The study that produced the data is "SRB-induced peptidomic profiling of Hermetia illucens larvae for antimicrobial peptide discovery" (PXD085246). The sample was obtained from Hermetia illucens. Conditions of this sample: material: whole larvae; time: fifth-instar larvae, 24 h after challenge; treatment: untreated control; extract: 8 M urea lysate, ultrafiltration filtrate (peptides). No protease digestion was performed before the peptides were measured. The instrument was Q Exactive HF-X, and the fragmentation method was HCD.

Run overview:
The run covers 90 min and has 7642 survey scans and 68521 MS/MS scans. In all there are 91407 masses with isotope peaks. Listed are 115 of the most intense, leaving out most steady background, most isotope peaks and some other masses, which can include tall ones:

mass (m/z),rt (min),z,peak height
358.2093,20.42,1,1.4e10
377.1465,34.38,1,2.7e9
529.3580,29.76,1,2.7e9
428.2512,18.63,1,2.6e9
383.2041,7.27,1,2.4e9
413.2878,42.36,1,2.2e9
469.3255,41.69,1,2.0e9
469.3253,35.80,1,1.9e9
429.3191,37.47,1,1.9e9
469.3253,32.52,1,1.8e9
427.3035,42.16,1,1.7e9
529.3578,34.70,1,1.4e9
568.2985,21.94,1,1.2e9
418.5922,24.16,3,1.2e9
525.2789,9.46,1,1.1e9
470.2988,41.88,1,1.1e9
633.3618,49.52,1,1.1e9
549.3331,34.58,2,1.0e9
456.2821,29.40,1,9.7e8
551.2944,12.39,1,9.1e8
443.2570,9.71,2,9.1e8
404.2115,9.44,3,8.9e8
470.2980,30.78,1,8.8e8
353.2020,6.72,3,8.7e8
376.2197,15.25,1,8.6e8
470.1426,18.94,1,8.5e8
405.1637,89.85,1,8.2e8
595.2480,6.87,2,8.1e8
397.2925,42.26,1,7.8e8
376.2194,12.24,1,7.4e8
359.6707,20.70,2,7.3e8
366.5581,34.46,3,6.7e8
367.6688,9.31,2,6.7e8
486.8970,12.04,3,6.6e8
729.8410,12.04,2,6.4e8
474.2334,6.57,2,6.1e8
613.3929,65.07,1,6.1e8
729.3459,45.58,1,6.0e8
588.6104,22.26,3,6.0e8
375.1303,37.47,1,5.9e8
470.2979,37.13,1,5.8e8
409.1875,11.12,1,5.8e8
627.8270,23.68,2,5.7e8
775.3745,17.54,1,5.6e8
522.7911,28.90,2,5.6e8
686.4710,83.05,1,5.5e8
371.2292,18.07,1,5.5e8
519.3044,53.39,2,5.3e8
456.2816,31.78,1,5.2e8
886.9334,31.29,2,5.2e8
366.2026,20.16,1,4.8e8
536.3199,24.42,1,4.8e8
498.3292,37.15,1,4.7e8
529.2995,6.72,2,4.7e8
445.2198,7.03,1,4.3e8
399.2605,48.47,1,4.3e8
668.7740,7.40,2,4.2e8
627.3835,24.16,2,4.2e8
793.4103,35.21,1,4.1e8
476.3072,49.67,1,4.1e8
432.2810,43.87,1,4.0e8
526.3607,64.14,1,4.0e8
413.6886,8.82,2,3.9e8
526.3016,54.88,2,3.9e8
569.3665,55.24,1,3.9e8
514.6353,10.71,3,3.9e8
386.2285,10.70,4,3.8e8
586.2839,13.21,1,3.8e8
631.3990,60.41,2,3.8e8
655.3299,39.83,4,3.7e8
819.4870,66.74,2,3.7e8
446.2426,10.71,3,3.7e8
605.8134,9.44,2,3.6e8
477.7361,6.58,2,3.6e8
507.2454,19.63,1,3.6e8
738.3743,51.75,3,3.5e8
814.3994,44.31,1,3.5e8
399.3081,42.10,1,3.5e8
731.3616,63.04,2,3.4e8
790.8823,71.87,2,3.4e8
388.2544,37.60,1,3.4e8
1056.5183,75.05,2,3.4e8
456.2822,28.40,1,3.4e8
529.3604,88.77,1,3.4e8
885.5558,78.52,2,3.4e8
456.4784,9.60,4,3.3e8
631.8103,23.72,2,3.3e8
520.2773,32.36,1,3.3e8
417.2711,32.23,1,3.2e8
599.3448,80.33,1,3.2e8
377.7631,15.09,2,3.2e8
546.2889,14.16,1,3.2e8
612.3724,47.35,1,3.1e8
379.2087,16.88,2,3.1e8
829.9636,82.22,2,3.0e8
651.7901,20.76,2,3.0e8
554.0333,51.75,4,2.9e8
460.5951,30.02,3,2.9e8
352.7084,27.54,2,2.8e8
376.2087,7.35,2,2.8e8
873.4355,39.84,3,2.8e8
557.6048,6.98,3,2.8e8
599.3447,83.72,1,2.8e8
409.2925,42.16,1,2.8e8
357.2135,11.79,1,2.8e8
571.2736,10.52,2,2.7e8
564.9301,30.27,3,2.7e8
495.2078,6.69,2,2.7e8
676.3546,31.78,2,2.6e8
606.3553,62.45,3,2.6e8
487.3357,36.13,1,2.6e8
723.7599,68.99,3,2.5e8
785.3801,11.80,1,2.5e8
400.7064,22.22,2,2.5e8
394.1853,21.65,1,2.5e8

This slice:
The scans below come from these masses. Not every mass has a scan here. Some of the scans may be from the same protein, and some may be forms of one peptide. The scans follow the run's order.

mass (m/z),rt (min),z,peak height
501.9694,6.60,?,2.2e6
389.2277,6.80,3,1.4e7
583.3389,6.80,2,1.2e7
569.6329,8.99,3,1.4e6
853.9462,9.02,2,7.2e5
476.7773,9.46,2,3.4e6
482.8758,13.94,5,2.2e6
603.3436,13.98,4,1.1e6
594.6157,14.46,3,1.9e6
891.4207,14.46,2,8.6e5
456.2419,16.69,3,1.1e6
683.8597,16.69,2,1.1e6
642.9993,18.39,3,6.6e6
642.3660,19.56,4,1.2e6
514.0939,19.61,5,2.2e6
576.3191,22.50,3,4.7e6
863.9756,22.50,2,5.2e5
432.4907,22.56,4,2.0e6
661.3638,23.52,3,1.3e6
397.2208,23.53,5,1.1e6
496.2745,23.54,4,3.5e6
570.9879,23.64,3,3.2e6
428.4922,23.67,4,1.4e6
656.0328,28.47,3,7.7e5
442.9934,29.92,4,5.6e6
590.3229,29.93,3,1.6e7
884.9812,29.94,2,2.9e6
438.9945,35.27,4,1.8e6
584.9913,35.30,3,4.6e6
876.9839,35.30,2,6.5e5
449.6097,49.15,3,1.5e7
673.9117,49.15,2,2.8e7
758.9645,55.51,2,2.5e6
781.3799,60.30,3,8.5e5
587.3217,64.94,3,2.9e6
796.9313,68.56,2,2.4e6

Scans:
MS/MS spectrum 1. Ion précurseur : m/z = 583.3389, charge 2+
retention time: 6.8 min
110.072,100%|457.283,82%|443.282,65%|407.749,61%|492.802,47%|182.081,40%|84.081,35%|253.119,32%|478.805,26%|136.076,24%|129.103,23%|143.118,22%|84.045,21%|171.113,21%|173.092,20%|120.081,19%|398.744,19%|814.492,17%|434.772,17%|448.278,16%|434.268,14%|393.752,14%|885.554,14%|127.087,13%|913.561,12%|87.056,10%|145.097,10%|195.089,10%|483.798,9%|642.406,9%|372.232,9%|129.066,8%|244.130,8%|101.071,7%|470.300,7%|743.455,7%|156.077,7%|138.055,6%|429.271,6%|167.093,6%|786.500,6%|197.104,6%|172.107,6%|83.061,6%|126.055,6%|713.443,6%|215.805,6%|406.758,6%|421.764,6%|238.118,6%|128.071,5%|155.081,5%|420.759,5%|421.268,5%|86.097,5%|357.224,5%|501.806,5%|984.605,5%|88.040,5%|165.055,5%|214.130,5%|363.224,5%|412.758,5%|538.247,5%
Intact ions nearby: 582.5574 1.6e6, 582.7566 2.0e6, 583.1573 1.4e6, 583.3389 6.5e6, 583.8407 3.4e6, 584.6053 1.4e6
Assignment: GRKKTATAVAY (prob. 0.99)
Annotation:
  84.081 imm K-NH3
  136.076 imm Y
  182.081 y1+
  197.104 b2-NH3+
  214.130 b2+
  244.130 internal ATA
  253.119 y2+
  363.224 b7-H2O++
  372.232 b7++
  398.744 b8-H2O++
  407.749 b8++
  448.278 b9-H2O++
  457.283 b9++
  483.798 b10-H2O++
  492.802 b10++
  642.406 b6+
  743.455 b7+
  786.500 a8+
  814.492 b8+
  913.561 b9+
  984.605 b10+

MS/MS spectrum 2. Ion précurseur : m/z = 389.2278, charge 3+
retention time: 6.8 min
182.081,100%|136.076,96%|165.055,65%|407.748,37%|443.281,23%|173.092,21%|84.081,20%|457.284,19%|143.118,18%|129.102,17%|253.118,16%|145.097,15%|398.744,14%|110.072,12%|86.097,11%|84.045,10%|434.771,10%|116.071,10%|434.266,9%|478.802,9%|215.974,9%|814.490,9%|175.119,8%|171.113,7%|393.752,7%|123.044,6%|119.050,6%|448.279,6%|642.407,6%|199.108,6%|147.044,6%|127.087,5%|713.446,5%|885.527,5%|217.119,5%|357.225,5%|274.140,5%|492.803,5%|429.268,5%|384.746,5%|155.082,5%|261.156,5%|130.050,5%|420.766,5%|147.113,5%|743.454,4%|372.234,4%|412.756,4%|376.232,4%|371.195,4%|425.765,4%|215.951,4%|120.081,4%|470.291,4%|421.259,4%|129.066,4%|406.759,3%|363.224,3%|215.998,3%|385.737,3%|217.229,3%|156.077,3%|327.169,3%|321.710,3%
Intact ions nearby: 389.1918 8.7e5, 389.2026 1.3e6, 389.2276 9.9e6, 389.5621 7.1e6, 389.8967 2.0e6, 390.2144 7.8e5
The same neutral mass as scan 1, at another charge and at about the same time. Shared peaks include that scan's b7+, b7++, b8+, b8++, b9++, b10++, y1+ and y2+.
Assignment: GRKKTATAVAY (prob. 0.99)
Annotation:
  84.081 imm K-NH3
  136.076 imm Y
  143.118 internal AV-CO
  145.097 internal TA-CO
  155.082 internal TA-H2O
  171.113 internal AV
  173.092 internal TA
  182.081 y1+
  253.118 y2+
  274.140 internal TAT
  321.710 b6++
  363.224 b7-H2O++
  372.234 b7++
  398.744 b8-H2O++
  407.748 b8++
  448.279 b9-H2O++
  457.284 b9++
  492.803 b10++
  642.407 b6+
  743.454 b7+
  814.490 b8+

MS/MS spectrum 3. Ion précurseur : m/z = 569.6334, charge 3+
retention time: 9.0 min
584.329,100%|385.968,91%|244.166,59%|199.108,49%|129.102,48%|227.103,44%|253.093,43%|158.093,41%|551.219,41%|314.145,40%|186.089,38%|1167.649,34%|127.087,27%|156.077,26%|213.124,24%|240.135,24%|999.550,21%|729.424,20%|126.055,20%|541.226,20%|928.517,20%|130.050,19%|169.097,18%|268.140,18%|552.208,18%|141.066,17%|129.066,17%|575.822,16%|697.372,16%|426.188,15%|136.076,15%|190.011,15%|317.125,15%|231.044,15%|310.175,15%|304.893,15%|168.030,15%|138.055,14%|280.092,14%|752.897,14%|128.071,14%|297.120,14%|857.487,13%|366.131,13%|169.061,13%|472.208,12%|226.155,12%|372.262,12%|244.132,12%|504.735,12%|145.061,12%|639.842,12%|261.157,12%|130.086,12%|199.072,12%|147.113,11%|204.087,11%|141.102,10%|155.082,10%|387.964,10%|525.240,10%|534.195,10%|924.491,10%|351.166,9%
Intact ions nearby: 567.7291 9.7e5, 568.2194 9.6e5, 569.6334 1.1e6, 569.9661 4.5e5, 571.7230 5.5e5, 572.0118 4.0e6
Assignment: NAQPEPAAAQTQQKPK (prob. 0.99)
Annotation:
  129.102 y1-H2O+
  130.086 y1-NH3+
  147.113 y1+
  158.093 a2+
  169.061 b2-NH3+
  186.089 b2+
  226.155 y2-H2O+
  240.135 internal PAA
  244.166 y2+
  297.120 b3-NH3+
  314.145 b3+
  372.262 y3+
  575.822 y11-NH3++
  584.329 y11++
  639.842 y12-H2O++
  697.372 y13++
  729.424 y6+
  752.897 y14-NH3++
  857.487 y7+
  928.517 y8+
  999.550 y9+
  1167.649 y11+

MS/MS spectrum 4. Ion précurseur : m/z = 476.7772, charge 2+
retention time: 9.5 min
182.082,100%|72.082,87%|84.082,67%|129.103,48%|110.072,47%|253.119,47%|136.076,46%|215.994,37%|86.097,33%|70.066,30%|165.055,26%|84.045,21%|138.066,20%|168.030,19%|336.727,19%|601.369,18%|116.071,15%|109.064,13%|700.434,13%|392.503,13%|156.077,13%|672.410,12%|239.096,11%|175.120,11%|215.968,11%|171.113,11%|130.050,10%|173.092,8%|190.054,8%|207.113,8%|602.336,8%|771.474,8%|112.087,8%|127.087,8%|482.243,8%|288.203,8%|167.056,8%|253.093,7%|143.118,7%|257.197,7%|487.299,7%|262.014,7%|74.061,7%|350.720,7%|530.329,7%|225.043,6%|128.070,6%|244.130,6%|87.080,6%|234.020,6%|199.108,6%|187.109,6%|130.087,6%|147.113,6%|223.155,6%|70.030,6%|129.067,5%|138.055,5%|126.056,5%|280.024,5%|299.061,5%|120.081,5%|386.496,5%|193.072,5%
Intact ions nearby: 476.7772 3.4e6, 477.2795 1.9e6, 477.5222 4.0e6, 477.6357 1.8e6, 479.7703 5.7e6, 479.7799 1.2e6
Relative to scan 2, the neutral mass is about 213.12 Da lighter. Shared peaks include scan 2's y1+ and y2+. Shifted by that mass, divided by the ion's charge: that scan's b7+ to 530.329 (b5+ here), b8+ to 601.369 (b6+ here), b9++ to 350.720 (b7++ here).
Assignment: KKTATAVAY (prob. 0.90)
Annotation:
  72.082 imm V
  74.061 imm T
  84.082 imm K-NH3
  136.076 imm Y
  182.082 y1+
  244.130 internal ATA
  253.119 y2+
  257.197 b2+
  350.720 b7++
  530.329 b5+
  601.369 b6+
  700.434 b7+
  771.474 b8+

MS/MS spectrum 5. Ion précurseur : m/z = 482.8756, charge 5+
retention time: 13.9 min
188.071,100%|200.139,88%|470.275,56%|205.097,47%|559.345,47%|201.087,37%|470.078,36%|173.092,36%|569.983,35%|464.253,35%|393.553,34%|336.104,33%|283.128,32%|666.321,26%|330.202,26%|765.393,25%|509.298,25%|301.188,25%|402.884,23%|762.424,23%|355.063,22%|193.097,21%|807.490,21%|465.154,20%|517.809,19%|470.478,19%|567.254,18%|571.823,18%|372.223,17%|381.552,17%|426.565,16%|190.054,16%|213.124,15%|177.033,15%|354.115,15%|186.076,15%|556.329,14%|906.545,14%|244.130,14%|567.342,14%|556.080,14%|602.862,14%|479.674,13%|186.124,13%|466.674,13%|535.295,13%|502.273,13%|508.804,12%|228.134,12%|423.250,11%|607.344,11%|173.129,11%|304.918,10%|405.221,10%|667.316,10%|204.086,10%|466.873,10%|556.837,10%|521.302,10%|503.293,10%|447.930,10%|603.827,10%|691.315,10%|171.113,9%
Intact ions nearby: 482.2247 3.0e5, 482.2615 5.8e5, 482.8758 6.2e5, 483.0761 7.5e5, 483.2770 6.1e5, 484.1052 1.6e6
Assignment: (+42.01)-M(+15.99)QKRKEPIHAVQVFGRKKTA (prob. 0.90)
Annotation:
  173.092 y2-H2O+
  190.054 b1+
  301.188 y3-H2O+
  402.884 b9+++
  426.565 b10+++
  447.930 y12+++
  470.078 parent-CH4SO^5
  470.275 parent-CH4SO^5 iso1
  470.478 parent-CH4SO^5 iso2
  502.273 b12+++
  508.804 y9-H2O++
  509.298 y9-NH3++
  517.809 y9++
  535.295 b8++
  567.342 y10++
  602.862 y11++
  603.827 b9++
  807.490 y7+
  906.545 y8+

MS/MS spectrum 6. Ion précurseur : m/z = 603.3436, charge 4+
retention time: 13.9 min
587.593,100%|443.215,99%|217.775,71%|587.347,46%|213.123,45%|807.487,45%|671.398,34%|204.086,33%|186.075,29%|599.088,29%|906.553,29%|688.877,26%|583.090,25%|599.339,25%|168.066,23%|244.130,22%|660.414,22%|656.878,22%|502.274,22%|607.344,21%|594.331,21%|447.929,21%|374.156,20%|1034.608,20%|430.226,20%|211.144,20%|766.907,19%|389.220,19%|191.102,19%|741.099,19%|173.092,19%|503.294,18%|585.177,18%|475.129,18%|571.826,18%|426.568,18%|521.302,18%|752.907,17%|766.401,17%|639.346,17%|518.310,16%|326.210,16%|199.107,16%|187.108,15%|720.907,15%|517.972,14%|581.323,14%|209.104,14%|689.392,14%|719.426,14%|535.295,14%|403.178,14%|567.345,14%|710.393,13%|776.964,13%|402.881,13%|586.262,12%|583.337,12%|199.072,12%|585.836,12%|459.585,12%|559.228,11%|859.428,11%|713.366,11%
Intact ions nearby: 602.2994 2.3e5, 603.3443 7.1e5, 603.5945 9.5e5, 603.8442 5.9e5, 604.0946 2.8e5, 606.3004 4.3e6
Same neutral mass as scan 5, in a different charge state and at about the same time. Shared peaks include scan 5's b8++, b9+++, b10+++, b12+++, y7+, y8+, y10++ and y12+++.
Assignment: (+42.01)-M(+15.99)QKRKEPIHAVQVFGRKKTA (prob. 0.98)
Annotation:
  173.092 y2-H2O+
  191.102 y2+
  402.881 b9+++
  426.568 b10+++
  430.226 b6++
  447.929 y12+++
  459.585 b11+++
  502.274 b12+++
  517.972 y14+++
  518.310 internal PIHAV
  535.295 b8++
  567.345 y10++
  587.347 parent-CH4SO++++
  587.593 parent-CH4SO++++ iso1
  599.088 parent-NH3++++
  599.339 parent-NH3++++ iso1
  639.346 b10++
  660.414 y6+
  671.398 y12++
  688.877 b11++
  719.426 y13-NH3++
  741.099 y19+++
  752.907 b12++
  807.487 y7+
  906.553 y8+
  1034.608 y9+

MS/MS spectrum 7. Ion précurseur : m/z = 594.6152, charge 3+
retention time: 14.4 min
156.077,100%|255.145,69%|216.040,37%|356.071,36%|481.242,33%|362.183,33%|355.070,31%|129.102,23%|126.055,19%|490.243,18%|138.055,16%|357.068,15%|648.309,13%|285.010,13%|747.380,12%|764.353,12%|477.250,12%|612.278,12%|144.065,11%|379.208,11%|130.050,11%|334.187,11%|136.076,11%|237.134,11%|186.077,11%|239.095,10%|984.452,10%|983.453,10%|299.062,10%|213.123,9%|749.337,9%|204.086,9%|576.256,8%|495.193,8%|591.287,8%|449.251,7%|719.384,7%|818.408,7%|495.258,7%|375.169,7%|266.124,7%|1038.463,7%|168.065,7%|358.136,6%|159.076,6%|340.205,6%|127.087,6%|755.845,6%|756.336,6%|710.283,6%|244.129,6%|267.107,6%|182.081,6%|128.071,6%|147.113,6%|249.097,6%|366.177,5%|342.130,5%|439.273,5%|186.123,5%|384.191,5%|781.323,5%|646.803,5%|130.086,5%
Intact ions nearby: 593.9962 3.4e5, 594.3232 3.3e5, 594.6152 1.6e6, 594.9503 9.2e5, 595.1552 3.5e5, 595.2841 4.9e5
Assignment: (-17.03)-QIHQTGVASQHNQDVH (prob. 0.99)
Annotation:
  156.077 y1+
  237.134 y2-H2O+
  255.145 y2+
  334.187 a3+
  358.136 internal NQD
  362.183 b3+
  375.169 y6++
  379.208 internal IHQ
  490.243 b4+
  495.193 internal HNQD
  591.287 b5+
  612.278 y5+
  646.803 y12++
  648.309 b6+
  719.384 a7+
  747.380 b7+
  749.337 y6+
  755.845 b14-NH3++
  764.353 b14++
  818.408 b8+

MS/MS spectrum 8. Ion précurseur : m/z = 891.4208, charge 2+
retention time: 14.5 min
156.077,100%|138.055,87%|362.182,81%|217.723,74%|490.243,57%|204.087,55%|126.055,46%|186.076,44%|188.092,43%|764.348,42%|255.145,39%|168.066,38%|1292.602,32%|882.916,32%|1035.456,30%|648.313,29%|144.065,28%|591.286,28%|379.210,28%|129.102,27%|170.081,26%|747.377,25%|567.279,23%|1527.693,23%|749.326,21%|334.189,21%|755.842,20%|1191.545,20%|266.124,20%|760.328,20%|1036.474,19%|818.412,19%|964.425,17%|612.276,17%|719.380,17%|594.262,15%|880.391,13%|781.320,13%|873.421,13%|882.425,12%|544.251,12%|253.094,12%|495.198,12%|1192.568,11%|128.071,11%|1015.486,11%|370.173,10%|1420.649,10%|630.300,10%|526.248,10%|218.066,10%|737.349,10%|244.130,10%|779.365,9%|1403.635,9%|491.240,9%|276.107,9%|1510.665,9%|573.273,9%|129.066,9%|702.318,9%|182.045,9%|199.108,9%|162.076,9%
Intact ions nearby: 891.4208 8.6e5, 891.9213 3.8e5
Same neutral mass as scan 7, in a different charge state and at about the same time. Shared peaks include scan 7's b6+, b7+, b8+, b14++, y1+, y2+, y5+ and y6+.
Assignment: (-17.03)-QIHQTGVASQHNQDVH (prob. 0.99)
Annotation:
  156.077 y1+
  255.145 y2+
  266.124 internal HQ
  334.189 a3+
  362.182 b3+
  370.173 y3+
  379.210 internal IHQ
  490.243 b4+
  495.198 internal HNQD
  573.273 b5-H2O+
  591.286 b5+
  594.262 y5-H2O+
  612.276 y5+
  630.300 b6-H2O+
  648.313 b6+
  702.318 y13-NH3++
  719.380 a7+
  747.377 b7+
  749.326 y6+
  755.842 b14-NH3++
  764.348 b14++
  779.365 y14++
  818.412 b8+
  882.425 parent-H2O++
  882.916 parent-NH3++
  964.425 y8+
  1015.486 b10-H2O+
  1035.456 y9+
  1191.545 y11+
  1292.602 y12+
  1403.635 y13-NH3+
  1420.649 y13+
  1510.665 b14-NH3+
  1527.693 b14+

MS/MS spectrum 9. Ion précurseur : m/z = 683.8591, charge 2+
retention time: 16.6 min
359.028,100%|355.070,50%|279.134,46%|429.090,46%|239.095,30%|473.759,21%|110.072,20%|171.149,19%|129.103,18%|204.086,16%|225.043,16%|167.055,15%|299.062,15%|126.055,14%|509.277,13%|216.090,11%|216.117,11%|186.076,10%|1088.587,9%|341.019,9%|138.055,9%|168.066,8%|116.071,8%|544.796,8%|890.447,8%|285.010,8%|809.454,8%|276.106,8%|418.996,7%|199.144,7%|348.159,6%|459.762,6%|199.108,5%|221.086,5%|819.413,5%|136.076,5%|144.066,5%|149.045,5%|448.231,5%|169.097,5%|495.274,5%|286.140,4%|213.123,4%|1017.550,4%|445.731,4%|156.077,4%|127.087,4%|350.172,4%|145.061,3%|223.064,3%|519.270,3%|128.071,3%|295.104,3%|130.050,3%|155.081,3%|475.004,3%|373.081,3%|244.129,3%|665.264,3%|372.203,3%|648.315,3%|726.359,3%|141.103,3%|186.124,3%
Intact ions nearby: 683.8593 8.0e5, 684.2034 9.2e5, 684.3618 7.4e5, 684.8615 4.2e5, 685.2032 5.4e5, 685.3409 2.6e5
Assignment: VVGGKEAPAHAAPY (prob. 0.90)
Annotation:
  110.072 imm H
  136.076 imm Y
  171.149 a2+
  199.144 b2+
  279.134 y2+
  350.172 y3+
  448.231 internal PAHAA
  473.759 b10++
  509.277 b11++
  544.796 b12++
  726.359 y7+
  809.454 b9+
  1017.550 b11+
  1088.587 b12+

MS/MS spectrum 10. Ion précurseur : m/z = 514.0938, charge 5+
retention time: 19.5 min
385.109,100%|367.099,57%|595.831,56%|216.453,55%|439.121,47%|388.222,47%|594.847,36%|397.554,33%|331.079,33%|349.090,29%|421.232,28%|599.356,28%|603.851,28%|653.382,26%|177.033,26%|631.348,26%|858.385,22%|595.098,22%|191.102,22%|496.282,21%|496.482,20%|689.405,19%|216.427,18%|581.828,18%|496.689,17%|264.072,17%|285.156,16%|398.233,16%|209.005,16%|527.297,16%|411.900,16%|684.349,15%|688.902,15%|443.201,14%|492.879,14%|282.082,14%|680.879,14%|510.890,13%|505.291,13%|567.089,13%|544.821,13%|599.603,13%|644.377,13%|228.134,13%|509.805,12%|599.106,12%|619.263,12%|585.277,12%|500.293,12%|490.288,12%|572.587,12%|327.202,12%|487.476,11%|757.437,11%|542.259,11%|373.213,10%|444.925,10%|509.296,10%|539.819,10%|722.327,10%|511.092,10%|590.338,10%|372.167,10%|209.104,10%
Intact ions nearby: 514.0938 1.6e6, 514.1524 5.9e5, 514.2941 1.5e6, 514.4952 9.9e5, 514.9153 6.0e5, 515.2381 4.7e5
Assignment: (+42.01)-MQKRKEPIHAVQVFGRKKTATA (prob. 0.90)
Annotation:
  191.102 y2+
  327.202 internal VQV
  397.554 b9+++
  421.232 b10+++
  490.288 y9++
  505.291 y14+++
  527.297 b8++
  539.819 y10++
  594.847 y11-H2O++
  595.831 b9++
  603.851 y11++
  631.348 b10++
  644.377 y12-H2O++
  653.382 y12++
  680.879 b11++
  688.902 y13++
  689.405 y13++ iso1
  757.437 y14++

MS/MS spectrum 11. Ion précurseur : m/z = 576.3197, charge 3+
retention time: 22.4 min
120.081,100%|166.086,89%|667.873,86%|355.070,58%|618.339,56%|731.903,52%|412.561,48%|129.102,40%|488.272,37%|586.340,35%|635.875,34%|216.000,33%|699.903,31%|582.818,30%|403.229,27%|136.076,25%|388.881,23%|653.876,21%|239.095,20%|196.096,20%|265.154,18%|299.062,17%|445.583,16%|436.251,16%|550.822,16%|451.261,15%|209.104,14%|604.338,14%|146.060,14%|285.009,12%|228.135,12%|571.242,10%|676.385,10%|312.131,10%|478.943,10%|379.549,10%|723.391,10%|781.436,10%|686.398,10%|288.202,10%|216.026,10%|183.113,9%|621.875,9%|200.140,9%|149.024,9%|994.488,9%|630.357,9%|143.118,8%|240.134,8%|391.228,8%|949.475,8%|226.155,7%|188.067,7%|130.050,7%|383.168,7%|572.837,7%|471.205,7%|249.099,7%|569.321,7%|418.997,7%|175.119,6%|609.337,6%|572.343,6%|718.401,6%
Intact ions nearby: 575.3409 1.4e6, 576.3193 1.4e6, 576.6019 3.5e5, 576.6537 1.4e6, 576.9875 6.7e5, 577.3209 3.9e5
Assignment: M(+15.99)QKRKEPIHAVQVF (prob. 0.90)
Annotation:
  120.081 imm F
  166.086 y1+
  265.154 y2+
  582.818 b9++
  609.337 b10-H2O++
  618.339 b10++
  667.873 b11++
  723.391 b12-NH3++
  731.903 b12++
  781.436 b13++

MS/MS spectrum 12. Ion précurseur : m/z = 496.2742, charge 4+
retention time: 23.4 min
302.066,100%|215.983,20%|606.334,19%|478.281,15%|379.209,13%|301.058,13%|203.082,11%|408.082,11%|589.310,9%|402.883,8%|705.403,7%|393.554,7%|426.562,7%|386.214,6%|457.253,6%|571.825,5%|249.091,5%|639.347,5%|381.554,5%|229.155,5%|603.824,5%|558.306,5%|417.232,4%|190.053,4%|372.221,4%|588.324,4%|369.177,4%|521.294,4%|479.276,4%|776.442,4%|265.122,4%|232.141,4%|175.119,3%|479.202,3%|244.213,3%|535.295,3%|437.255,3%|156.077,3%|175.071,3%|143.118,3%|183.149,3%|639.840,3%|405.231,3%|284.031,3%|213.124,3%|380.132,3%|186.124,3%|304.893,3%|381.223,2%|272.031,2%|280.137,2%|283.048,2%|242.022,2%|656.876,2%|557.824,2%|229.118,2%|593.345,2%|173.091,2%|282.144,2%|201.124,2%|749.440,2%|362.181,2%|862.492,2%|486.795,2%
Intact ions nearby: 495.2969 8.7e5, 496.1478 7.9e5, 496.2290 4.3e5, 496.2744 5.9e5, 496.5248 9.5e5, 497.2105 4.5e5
Compared with scan 5, the neutral mass is about 428.27 Da lighter. Recurring here: scan 5's b1+, b8++, b9++, b9+++ and b10+++. Moved by the same mass: that scan's y7+ to 379.209 (y3+ here), y8+ to 478.281 (y4+ here).
Assignment: (+42.01)-M(+15.99)QKRKEPIHAVQVFGR (prob. 0.99)
Annotation:
  175.119 y1+
  190.053 b1+
  232.141 y2+
  362.181 y3-NH3+
  379.209 y3+
  402.883 b9+++
  426.562 b10+++
  457.253 y8++
  478.281 y4+
  535.295 b8++
  589.310 y5-NH3+
  603.824 b9++
  606.334 y5+
  639.347 b10++
  705.403 y6+
  776.442 y7+

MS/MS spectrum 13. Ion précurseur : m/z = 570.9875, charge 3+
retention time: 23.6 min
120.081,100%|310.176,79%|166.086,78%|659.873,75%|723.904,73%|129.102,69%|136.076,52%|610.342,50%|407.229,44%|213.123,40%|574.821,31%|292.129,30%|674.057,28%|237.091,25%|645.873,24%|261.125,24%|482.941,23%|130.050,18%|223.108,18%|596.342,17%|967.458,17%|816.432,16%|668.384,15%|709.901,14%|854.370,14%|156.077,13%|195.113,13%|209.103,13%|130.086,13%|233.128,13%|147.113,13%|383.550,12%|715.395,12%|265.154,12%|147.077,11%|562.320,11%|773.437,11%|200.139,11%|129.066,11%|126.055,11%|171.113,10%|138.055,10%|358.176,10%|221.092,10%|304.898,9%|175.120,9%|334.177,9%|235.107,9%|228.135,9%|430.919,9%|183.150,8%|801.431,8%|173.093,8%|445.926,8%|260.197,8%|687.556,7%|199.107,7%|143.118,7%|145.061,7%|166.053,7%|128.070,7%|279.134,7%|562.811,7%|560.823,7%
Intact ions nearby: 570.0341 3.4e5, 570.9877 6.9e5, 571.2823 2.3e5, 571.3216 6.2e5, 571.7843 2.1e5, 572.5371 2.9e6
Against scan 11, this peptide measures about 16.00 Da lighter. The peaks in common include that scan's y1+ and y2+. Shifted by that mass, divided by the ion's charge: scan 11's b9++ to 574.821, b10++ to 610.342, b11++ to 659.873, b12++ to 723.904, b13++ to 773.437.
Assignment: MQKRKEPIHAVQVF (prob. 0.99)
Annotation:
  120.081 imm F
  166.086 y1+
  265.154 y2+
  574.821 b9++
  610.342 b10++
  659.873 b11++
  715.395 b12-NH3++
  723.904 b12++
  773.437 b13++
  801.431 b6+

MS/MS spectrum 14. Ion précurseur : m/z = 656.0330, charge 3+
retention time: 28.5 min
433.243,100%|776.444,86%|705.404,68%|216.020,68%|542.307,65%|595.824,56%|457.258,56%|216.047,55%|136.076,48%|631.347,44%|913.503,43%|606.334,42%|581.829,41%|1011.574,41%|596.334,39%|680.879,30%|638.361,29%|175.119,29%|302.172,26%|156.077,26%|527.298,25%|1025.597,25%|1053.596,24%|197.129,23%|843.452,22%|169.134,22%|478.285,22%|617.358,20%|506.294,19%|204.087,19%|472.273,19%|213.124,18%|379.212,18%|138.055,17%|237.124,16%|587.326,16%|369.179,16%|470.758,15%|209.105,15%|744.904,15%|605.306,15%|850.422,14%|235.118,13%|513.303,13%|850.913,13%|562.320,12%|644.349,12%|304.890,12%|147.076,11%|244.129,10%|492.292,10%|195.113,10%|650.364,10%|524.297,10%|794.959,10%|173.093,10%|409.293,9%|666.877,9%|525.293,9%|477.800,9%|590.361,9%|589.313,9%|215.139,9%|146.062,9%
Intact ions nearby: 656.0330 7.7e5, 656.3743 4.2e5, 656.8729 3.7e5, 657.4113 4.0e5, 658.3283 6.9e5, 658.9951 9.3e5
Against scan 12, the neutral mass is about 15.99 Da lighter. Recurring here: scan 12's y1+, y3+, y4+, y5+, y6+, y7+ and y8++. Moved by the same mass, divided by the ion's charge: scan 12's b8++ to 527.298, b9++ to 595.824, b10++ to 631.347.
Assignment: (+42.01)-MQKRKEPIHAVQVFGR (prob. 0.98)
Annotation:
  146.062 a1+
  175.119 y1+
  379.212 y3+
  457.258 y8++
  470.758 b7++
  478.285 y4+
  527.298 b8++
  562.320 y10++
  589.313 y5-NH3+
  595.824 b9++
  606.334 y5+
  631.347 b10++
  650.364 parent-NH3+++
  680.879 b11++
  705.404 y6+
  744.904 b12++
  776.444 y7+
  843.452 b6+
  913.503 y8+
  1025.597 a8+
  1053.596 b8+

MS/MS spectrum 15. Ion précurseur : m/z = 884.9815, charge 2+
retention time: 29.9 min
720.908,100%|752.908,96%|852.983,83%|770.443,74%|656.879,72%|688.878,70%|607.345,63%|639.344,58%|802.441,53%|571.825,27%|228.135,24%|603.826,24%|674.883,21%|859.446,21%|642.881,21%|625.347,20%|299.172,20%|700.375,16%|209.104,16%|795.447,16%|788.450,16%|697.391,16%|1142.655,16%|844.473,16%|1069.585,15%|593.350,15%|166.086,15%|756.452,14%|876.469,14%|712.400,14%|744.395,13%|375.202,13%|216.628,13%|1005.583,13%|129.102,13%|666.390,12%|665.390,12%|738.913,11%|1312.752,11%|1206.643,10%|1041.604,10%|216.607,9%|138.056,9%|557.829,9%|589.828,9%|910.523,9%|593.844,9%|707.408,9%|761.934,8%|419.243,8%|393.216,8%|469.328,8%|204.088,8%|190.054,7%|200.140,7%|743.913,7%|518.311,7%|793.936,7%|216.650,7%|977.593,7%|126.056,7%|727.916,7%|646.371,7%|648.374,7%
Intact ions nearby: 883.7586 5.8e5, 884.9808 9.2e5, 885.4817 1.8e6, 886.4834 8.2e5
Relative to scan 11, this peptide measures about 42.01 Da heavier. Recurring here: that scan's y1+. Shifted by that mass, divided by the ion's charge: that scan's b9++ to 603.826, b10++ to 639.344, b11++ to 688.878, b12++ to 752.908, b13++ to 802.441.
Assignment: (+42.01)-M(+15.99)QKRKEPIHAVQVF (prob. 0.99)
Annotation:
  166.086 y1+
  190.054 b1+
  299.172 internal AVQ
  375.202 y3-H2O+
  393.216 y3+
  419.243 internal PIHA
  518.311 internal PIHAV
  603.826 b9++
  639.344 b10++
  646.371 internal PIHAVQ
  688.878 b11++
  700.375 y6+
  712.400 b5-H2O+
  744.395 b12-NH3++
  752.908 b12++
  793.936 b13-NH3++
  795.447 b6-CH4SO+
  802.441 b13++
  852.983 parent-CH4SO++
  859.446 b6+
  876.469 parent-NH3++
  910.523 y8+
  1005.583 b8-CH4SO+
  1069.585 b8+
  1206.643 b9+
  1312.752 b11-CH4SO+

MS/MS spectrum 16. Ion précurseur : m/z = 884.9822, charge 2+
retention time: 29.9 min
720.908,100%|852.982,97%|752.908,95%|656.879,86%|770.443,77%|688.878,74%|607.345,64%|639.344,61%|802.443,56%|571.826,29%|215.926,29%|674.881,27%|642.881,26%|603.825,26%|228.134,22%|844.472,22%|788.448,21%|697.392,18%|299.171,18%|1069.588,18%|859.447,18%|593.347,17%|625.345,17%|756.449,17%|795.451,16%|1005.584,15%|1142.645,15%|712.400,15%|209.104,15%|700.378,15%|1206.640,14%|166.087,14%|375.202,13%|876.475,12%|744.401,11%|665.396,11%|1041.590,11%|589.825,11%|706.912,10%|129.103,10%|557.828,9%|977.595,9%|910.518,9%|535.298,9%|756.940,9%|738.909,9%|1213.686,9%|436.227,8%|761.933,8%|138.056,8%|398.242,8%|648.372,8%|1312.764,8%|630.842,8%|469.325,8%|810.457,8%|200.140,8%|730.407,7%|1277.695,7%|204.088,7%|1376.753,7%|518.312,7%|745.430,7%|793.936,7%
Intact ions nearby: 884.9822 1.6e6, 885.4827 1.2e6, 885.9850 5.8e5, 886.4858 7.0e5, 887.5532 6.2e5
The same precursor as scan 15 and at about the same time. Recurring here: that scan's b9++, b10++, b11++, b12++, b13++, y1+, y6+ and y8+.
Assignment: (+42.01)-M(+15.99)QKRKEPIHAVQVF (prob. 0.98)
Annotation:
  166.087 y1+
  299.171 internal AVQ
  375.202 y3-H2O+
  398.242 internal AVQV
  518.312 internal PIHAV
  535.298 b8++
  603.825 b9++
  639.344 b10++
  688.878 b11++
  700.378 y6+
  712.400 b5-H2O+
  730.407 b5+
  744.401 b12-NH3++
  752.908 b12++
  793.936 b13-NH3++
  795.451 b6-CH4SO+
  802.443 b13++
  852.982 parent-CH4SO++
  859.447 b6+
  876.475 parent-NH3++
  910.518 y8+
  1005.584 b8-CH4SO+
  1041.590 a8+
  1069.588 b8+
  1142.645 b9-CH4SO+
  1206.640 b9+
  1213.686 b10-CH4SO+
  1376.753 b11+

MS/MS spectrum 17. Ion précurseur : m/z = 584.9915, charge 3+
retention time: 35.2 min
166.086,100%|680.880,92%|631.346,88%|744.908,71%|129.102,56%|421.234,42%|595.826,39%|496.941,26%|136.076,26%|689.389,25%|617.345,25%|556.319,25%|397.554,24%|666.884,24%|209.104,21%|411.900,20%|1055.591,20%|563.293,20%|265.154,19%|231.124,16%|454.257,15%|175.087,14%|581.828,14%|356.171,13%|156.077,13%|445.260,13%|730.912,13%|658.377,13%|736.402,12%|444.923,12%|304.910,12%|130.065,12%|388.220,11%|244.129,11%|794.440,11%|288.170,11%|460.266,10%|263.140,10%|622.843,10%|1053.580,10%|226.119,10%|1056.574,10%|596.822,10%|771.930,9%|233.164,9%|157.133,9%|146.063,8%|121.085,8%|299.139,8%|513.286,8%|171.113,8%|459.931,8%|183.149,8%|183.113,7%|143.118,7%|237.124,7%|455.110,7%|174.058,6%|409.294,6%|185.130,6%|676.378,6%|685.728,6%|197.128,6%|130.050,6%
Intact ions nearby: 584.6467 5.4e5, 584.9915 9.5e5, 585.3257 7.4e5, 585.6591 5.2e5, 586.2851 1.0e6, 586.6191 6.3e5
Against scan 15, the neutral mass is about 16.00 Da lighter. The peaks in common include scan 15's y1+. Shifted by that mass, divided by the ion's charge: scan 15's b1+ to 174.058, b8+ to 1053.580, b9++ to 595.826, b10++ to 631.346, b11++ to 680.880.
Assignment: (+42.01)-MQKRKEPIHAVQVF (prob. 0.99)
Annotation:
  146.063 a1+
  166.086 y1+
  174.058 b1+
  265.154 y2+
  595.826 b9++
  631.346 b10++
  680.880 b11++
  736.402 b12-NH3++
  744.908 b12++
  794.440 b13++
  1053.580 b8+

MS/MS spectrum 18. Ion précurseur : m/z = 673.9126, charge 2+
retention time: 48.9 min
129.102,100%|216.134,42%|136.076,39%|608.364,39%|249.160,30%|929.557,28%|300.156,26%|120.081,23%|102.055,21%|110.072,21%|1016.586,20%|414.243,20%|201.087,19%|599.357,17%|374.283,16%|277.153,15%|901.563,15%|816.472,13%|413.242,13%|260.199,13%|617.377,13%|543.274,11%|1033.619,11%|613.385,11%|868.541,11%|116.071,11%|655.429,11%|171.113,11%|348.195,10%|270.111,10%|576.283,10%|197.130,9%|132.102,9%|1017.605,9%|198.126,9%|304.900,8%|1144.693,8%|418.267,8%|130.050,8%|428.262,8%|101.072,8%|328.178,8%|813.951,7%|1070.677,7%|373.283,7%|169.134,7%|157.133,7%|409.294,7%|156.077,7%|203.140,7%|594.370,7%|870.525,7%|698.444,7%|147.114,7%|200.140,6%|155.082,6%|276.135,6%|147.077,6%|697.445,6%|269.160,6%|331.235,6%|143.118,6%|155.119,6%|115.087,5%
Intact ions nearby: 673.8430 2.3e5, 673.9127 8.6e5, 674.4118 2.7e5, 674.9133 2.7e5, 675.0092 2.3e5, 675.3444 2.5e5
Assignment: IYAIRQAISKAL (prob. 0.99)
Annotation:
  101.072 imm Q
  132.102 y1+
  136.076 imm Y
  203.140 y2+
  249.160 a2+
  277.153 b2+
  331.235 y3+
  348.195 b3+
  418.267 y4+
  608.364 b11++
  617.377 b5+
  816.472 b7+
  868.541 y8-H2O+
  901.563 a8+
  929.557 b8+
  1016.586 b9+
  1070.677 y10+
  1144.693 b10+

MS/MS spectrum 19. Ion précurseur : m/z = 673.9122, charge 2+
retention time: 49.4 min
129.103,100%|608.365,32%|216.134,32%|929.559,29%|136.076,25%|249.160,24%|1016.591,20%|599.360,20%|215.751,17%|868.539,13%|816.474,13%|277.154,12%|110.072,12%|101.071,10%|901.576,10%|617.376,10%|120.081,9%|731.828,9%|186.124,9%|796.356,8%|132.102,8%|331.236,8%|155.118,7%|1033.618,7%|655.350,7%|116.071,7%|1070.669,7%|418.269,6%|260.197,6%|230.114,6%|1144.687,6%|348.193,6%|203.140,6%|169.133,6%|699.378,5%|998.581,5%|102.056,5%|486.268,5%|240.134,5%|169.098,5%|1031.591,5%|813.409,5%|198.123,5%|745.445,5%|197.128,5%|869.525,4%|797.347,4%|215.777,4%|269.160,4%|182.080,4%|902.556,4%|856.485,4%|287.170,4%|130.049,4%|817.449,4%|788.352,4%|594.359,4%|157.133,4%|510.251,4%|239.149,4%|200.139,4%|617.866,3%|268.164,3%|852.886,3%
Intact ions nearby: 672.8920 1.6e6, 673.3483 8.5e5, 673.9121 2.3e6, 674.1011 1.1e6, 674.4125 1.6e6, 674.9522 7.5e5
Same precursor as scan 18. Shared peaks include scan 18's b9+, b10+, b11++, y1+, y2+, y3+, y4+ and y10+.
Assignment: IYAIRQAISKAL (prob. 0.99)
Annotation:
  101.071 imm Q
  132.102 y1+
  136.076 imm Y
  198.123 internal SK-H2O
  200.139 internal KA
  203.140 y2+
  216.134 internal SK
  249.160 a2+
  269.160 internal SKA-H2O
  277.154 b2+
  287.170 internal SKA
  331.236 y3+
  348.193 b3+
  418.269 y4+
  608.365 b11++
  617.376 b5+
  816.474 b7+
  868.539 y8-H2O+
  869.525 y8-NH3+
  929.559 b8+
  998.581 b9-H2O+
  1016.591 b9+
  1070.669 y10+
  1144.687 b10+

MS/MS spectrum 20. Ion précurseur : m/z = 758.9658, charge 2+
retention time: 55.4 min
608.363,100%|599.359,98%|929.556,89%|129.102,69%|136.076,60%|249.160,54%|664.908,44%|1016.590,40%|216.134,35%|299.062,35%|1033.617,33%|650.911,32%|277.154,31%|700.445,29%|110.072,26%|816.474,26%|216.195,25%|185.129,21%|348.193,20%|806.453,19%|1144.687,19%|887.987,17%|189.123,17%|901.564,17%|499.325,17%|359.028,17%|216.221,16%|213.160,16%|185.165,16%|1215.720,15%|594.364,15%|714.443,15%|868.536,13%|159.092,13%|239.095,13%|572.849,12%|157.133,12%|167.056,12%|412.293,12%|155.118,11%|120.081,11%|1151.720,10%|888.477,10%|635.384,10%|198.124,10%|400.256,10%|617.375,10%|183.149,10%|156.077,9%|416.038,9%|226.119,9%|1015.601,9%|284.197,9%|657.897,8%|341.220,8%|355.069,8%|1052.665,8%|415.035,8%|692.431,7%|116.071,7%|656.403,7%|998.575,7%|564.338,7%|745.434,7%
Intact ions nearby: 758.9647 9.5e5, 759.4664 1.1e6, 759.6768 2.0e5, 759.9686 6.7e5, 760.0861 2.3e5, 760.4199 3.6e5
Relative to scan 18, the neutral mass is about 170.11 Da heavier. Shared peaks include that scan's b2+, b3+, b5+, b7+, b8+, b9+, b10+ and b11++.
Assignment: IYAIRQAISKALVA (prob. 0.99)
Annotation:
  136.076 imm Y
  157.133 internal AI-CO
  185.129 internal AI
  185.165 internal LV-CO
  189.123 y2+
  198.124 internal SK-H2O
  213.160 internal LV
  216.134 internal SK
  249.160 a2+
  277.154 b2+
  284.197 y3-H2O+
  348.193 b3+
  400.256 internal AISK
  412.293 internal KALV
  564.338 b10-NH3++
  572.849 b10++
  599.359 b5-H2O+
  608.363 b11++
  617.375 b5+
  664.908 b12++
  714.443 b13++
  745.434 b6+
  816.474 b7+
  901.564 a8+
  929.556 b8+
  998.575 b9-H2O+
  1016.590 b9+
  1144.687 b10+
  1151.720 y11-H2O+
  1215.720 b11+

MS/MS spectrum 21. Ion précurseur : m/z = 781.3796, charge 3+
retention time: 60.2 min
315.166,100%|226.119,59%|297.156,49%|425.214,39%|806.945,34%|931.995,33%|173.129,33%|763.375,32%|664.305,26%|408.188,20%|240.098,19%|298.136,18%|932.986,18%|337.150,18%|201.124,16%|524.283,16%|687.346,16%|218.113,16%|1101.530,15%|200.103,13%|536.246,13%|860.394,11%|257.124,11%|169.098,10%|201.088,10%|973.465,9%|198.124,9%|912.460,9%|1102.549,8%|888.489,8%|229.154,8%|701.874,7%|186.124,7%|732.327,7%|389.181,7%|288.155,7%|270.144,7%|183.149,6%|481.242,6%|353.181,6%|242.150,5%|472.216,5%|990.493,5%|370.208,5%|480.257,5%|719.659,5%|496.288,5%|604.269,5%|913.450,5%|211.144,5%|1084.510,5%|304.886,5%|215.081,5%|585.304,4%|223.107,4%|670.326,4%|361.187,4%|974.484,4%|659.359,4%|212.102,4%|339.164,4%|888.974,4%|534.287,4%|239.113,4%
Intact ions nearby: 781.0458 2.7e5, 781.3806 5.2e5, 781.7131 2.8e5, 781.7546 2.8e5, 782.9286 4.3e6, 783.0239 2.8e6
Assignment: unassigned

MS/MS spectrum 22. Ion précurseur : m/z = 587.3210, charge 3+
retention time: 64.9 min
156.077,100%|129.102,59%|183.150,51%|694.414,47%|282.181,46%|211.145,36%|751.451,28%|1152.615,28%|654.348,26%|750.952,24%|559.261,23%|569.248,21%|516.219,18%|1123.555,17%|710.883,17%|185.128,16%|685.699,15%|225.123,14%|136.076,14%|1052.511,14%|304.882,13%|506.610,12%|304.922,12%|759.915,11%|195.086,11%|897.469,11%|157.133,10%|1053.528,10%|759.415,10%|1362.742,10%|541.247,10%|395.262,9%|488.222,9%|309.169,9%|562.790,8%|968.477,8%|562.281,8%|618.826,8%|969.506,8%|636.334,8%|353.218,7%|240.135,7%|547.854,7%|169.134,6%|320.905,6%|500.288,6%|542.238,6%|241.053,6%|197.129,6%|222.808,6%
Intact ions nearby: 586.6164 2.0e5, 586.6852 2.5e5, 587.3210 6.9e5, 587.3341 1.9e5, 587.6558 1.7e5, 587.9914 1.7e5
Assignment: (+42.01)-SIPLALASGTGRFYKH (prob. 0.90)
Annotation:
  136.076 imm Y
  156.077 y1+
  225.123 b2-H2O+
  282.181 internal PLA
  395.262 internal IPLA
  506.610 y14+++
  562.281 y10++
  618.826 y11++
  654.348 y12++
  710.883 y13++
  759.415 y14++
  759.915 y14++ iso1
  1052.511 y9+
  1123.555 y10+

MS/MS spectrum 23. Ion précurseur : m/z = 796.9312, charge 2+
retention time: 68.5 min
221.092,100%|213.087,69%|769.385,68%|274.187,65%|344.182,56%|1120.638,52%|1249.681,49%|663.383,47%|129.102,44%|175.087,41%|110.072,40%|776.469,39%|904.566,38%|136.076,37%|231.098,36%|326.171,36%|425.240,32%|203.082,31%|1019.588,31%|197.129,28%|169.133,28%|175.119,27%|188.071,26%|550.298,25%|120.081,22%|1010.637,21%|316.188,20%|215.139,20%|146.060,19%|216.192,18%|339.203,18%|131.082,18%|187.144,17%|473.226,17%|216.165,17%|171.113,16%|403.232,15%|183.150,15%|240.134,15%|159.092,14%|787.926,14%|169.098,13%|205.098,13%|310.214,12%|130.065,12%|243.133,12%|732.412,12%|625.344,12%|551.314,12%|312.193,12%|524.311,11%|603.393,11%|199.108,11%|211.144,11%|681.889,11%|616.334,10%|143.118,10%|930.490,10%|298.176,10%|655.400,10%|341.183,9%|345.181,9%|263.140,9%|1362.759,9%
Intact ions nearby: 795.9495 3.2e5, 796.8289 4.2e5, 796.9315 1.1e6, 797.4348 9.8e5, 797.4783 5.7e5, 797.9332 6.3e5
Assignment: (+42.01)-STLETDKLLFEVR (prob. 0.99)
Annotation:
  120.081 imm F
  175.119 y1+
  187.144 internal TL-CO
  197.129 internal TL-H2O
  213.087 b2-H2O+
  215.139 internal TL
  231.098 b2+
  243.133 internal LE
  274.187 y2+
  316.188 a3+
  326.171 b3-H2O+
  344.182 b3+
  403.232 y3+
  473.226 b4+
  550.298 y4+
  616.334 y10-H2O++
  625.344 y10++
  663.383 y5+
  681.889 y11++
  732.412 y12++
  776.469 y6+
  787.926 parent-H2O++
  904.566 y7+
  930.490 b8+
  1019.588 y8+
  1120.638 y9+
  1249.681 y10+
  1362.759 y11+

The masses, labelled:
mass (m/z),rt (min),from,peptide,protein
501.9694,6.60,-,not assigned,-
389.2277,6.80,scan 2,GRKKTATAVAY,Small ribosomal subunit protein uS9 (A0A7R8UTT0)
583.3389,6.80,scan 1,GRKKTATAVAY,Small ribosomal subunit protein uS9 (A0A7R8UTT0)
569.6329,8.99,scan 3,NAQPEPAAAQTQQKPK,Uncharacterized protein (A0A7R8UIT3)
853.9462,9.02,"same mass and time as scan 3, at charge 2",NAQPEPAAAQTQQKPK,Uncharacterized protein (A0A7R8UIT3)
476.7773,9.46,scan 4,KKTATAVAY,Small ribosomal subunit protein uS9 (A0A7R8UTT0)
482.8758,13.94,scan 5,(+42.01)-M(+15.99)QKRKEPIHAVQVFGRKKTA,Small ribosomal subunit protein uS9 (A0A7R8UTT0)
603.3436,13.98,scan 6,(+42.01)-M(+15.99)QKRKEPIHAVQVFGRKKTA,Small ribosomal subunit protein uS9 (A0A7R8UTT0)
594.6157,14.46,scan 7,(-17.03)-QIHQTGVASQHNQDVH,Uncharacterized protein (A0A7R8UIT3)
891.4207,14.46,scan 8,(-17.03)-QIHQTGVASQHNQDVH,Uncharacterized protein (A0A7R8UIT3)
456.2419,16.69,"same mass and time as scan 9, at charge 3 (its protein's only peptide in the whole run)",VVGGKEAPAHAAPY,Peptidase S1 domain-containing protein (A0A7R8UFI5) (rests on one peptide)
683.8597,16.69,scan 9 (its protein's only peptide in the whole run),VVGGKEAPAHAAPY,Peptidase S1 domain-containing protein (A0A7R8UFI5) (rests on one peptide)
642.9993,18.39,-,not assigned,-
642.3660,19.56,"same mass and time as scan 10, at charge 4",(+42.01)-MQKRKEPIHAVQVFGRKKTATA,Small ribosomal subunit protein uS9 (A0A7R8UTT0)
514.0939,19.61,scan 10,(+42.01)-MQKRKEPIHAVQVFGRKKTATA,Small ribosomal subunit protein uS9 (A0A7R8UTT0)
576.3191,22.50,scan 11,M(+15.99)QKRKEPIHAVQVF,Small ribosomal subunit protein uS9 (A0A7R8UTT0)
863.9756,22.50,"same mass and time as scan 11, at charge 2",M(+15.99)QKRKEPIHAVQVF,Small ribosomal subunit protein uS9 (A0A7R8UTT0)
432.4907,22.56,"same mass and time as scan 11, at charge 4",M(+15.99)QKRKEPIHAVQVF,Small ribosomal subunit protein uS9 (A0A7R8UTT0)
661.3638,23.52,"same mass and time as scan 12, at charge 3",(+42.01)-M(+15.99)QKRKEPIHAVQVFGR,Small ribosomal subunit protein uS9 (A0A7R8UTT0)
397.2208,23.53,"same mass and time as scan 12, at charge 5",(+42.01)-M(+15.99)QKRKEPIHAVQVFGR,Small ribosomal subunit protein uS9 (A0A7R8UTT0)
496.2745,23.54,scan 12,(+42.01)-M(+15.99)QKRKEPIHAVQVFGR,Small ribosomal subunit protein uS9 (A0A7R8UTT0)
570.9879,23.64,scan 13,MQKRKEPIHAVQVF,Small ribosomal subunit protein uS9 (A0A7R8UTT0)
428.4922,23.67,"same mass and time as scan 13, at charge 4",MQKRKEPIHAVQVF,Small ribosomal subunit protein uS9 (A0A7R8UTT0)
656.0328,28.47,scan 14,(+42.01)-MQKRKEPIHAVQVFGR,Small ribosomal subunit protein uS9 (A0A7R8UTT0)
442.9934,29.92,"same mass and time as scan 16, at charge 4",(+42.01)-M(+15.99)QKRKEPIHAVQVF,Small ribosomal subunit protein uS9 (A0A7R8UTT0)
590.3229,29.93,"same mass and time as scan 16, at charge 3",(+42.01)-M(+15.99)QKRKEPIHAVQVF,Small ribosomal subunit protein uS9 (A0A7R8UTT0)
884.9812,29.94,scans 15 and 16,(+42.01)-M(+15.99)QKRKEPIHAVQVF,Small ribosomal subunit protein uS9 (A0A7R8UTT0)
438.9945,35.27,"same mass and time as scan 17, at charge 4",(+42.01)-MQKRKEPIHAVQVF,Small ribosomal subunit protein uS9 (A0A7R8UTT0)
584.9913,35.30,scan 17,(+42.01)-MQKRKEPIHAVQVF,Small ribosomal subunit protein uS9 (A0A7R8UTT0)
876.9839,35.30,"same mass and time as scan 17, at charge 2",(+42.01)-MQKRKEPIHAVQVF,Small ribosomal subunit protein uS9 (A0A7R8UTT0)
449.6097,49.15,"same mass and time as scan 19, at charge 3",IYAIRQAISKAL,Small ribosomal subunit protein uS9 (A0A7R8UTT0)
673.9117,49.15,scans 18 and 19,IYAIRQAISKAL,Small ribosomal subunit protein uS9 (A0A7R8UTT0)
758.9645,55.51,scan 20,IYAIRQAISKALVA,Small ribosomal subunit protein uS9 (A0A7R8UTT0)
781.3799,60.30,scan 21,not assigned,-
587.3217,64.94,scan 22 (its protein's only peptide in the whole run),(+42.01)-SIPLALASGTGRFYKH,Small ribosomal subunit protein bS16m (A0A7R8YNY8) (rests on one peptide)
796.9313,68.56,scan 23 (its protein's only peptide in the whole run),(+42.01)-STLETDKLLFEVR,DUF1907 domain-containing protein (A0A7R8UCZ9) (rests on one peptide)

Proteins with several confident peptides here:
- Scans 1, 2, 4, 5, 6, 10, 11, 12, 13, 14, 15, 16, 17, 18, 19 and 20: 8 peptides of Small ribosomal subunit protein uS9 (HERILL_LOCUS9348, A0A7R8UTT0). These scans cover residues 1-25 and 82-95 of its 147 residues.
- Scans 3, 7 and 8: 2 peptides of Uncharacterized protein (HERILL_LOCUS4743, A0A7R8UIT3). These scans cover residues 31-46 and 158-173 of its 531 residues.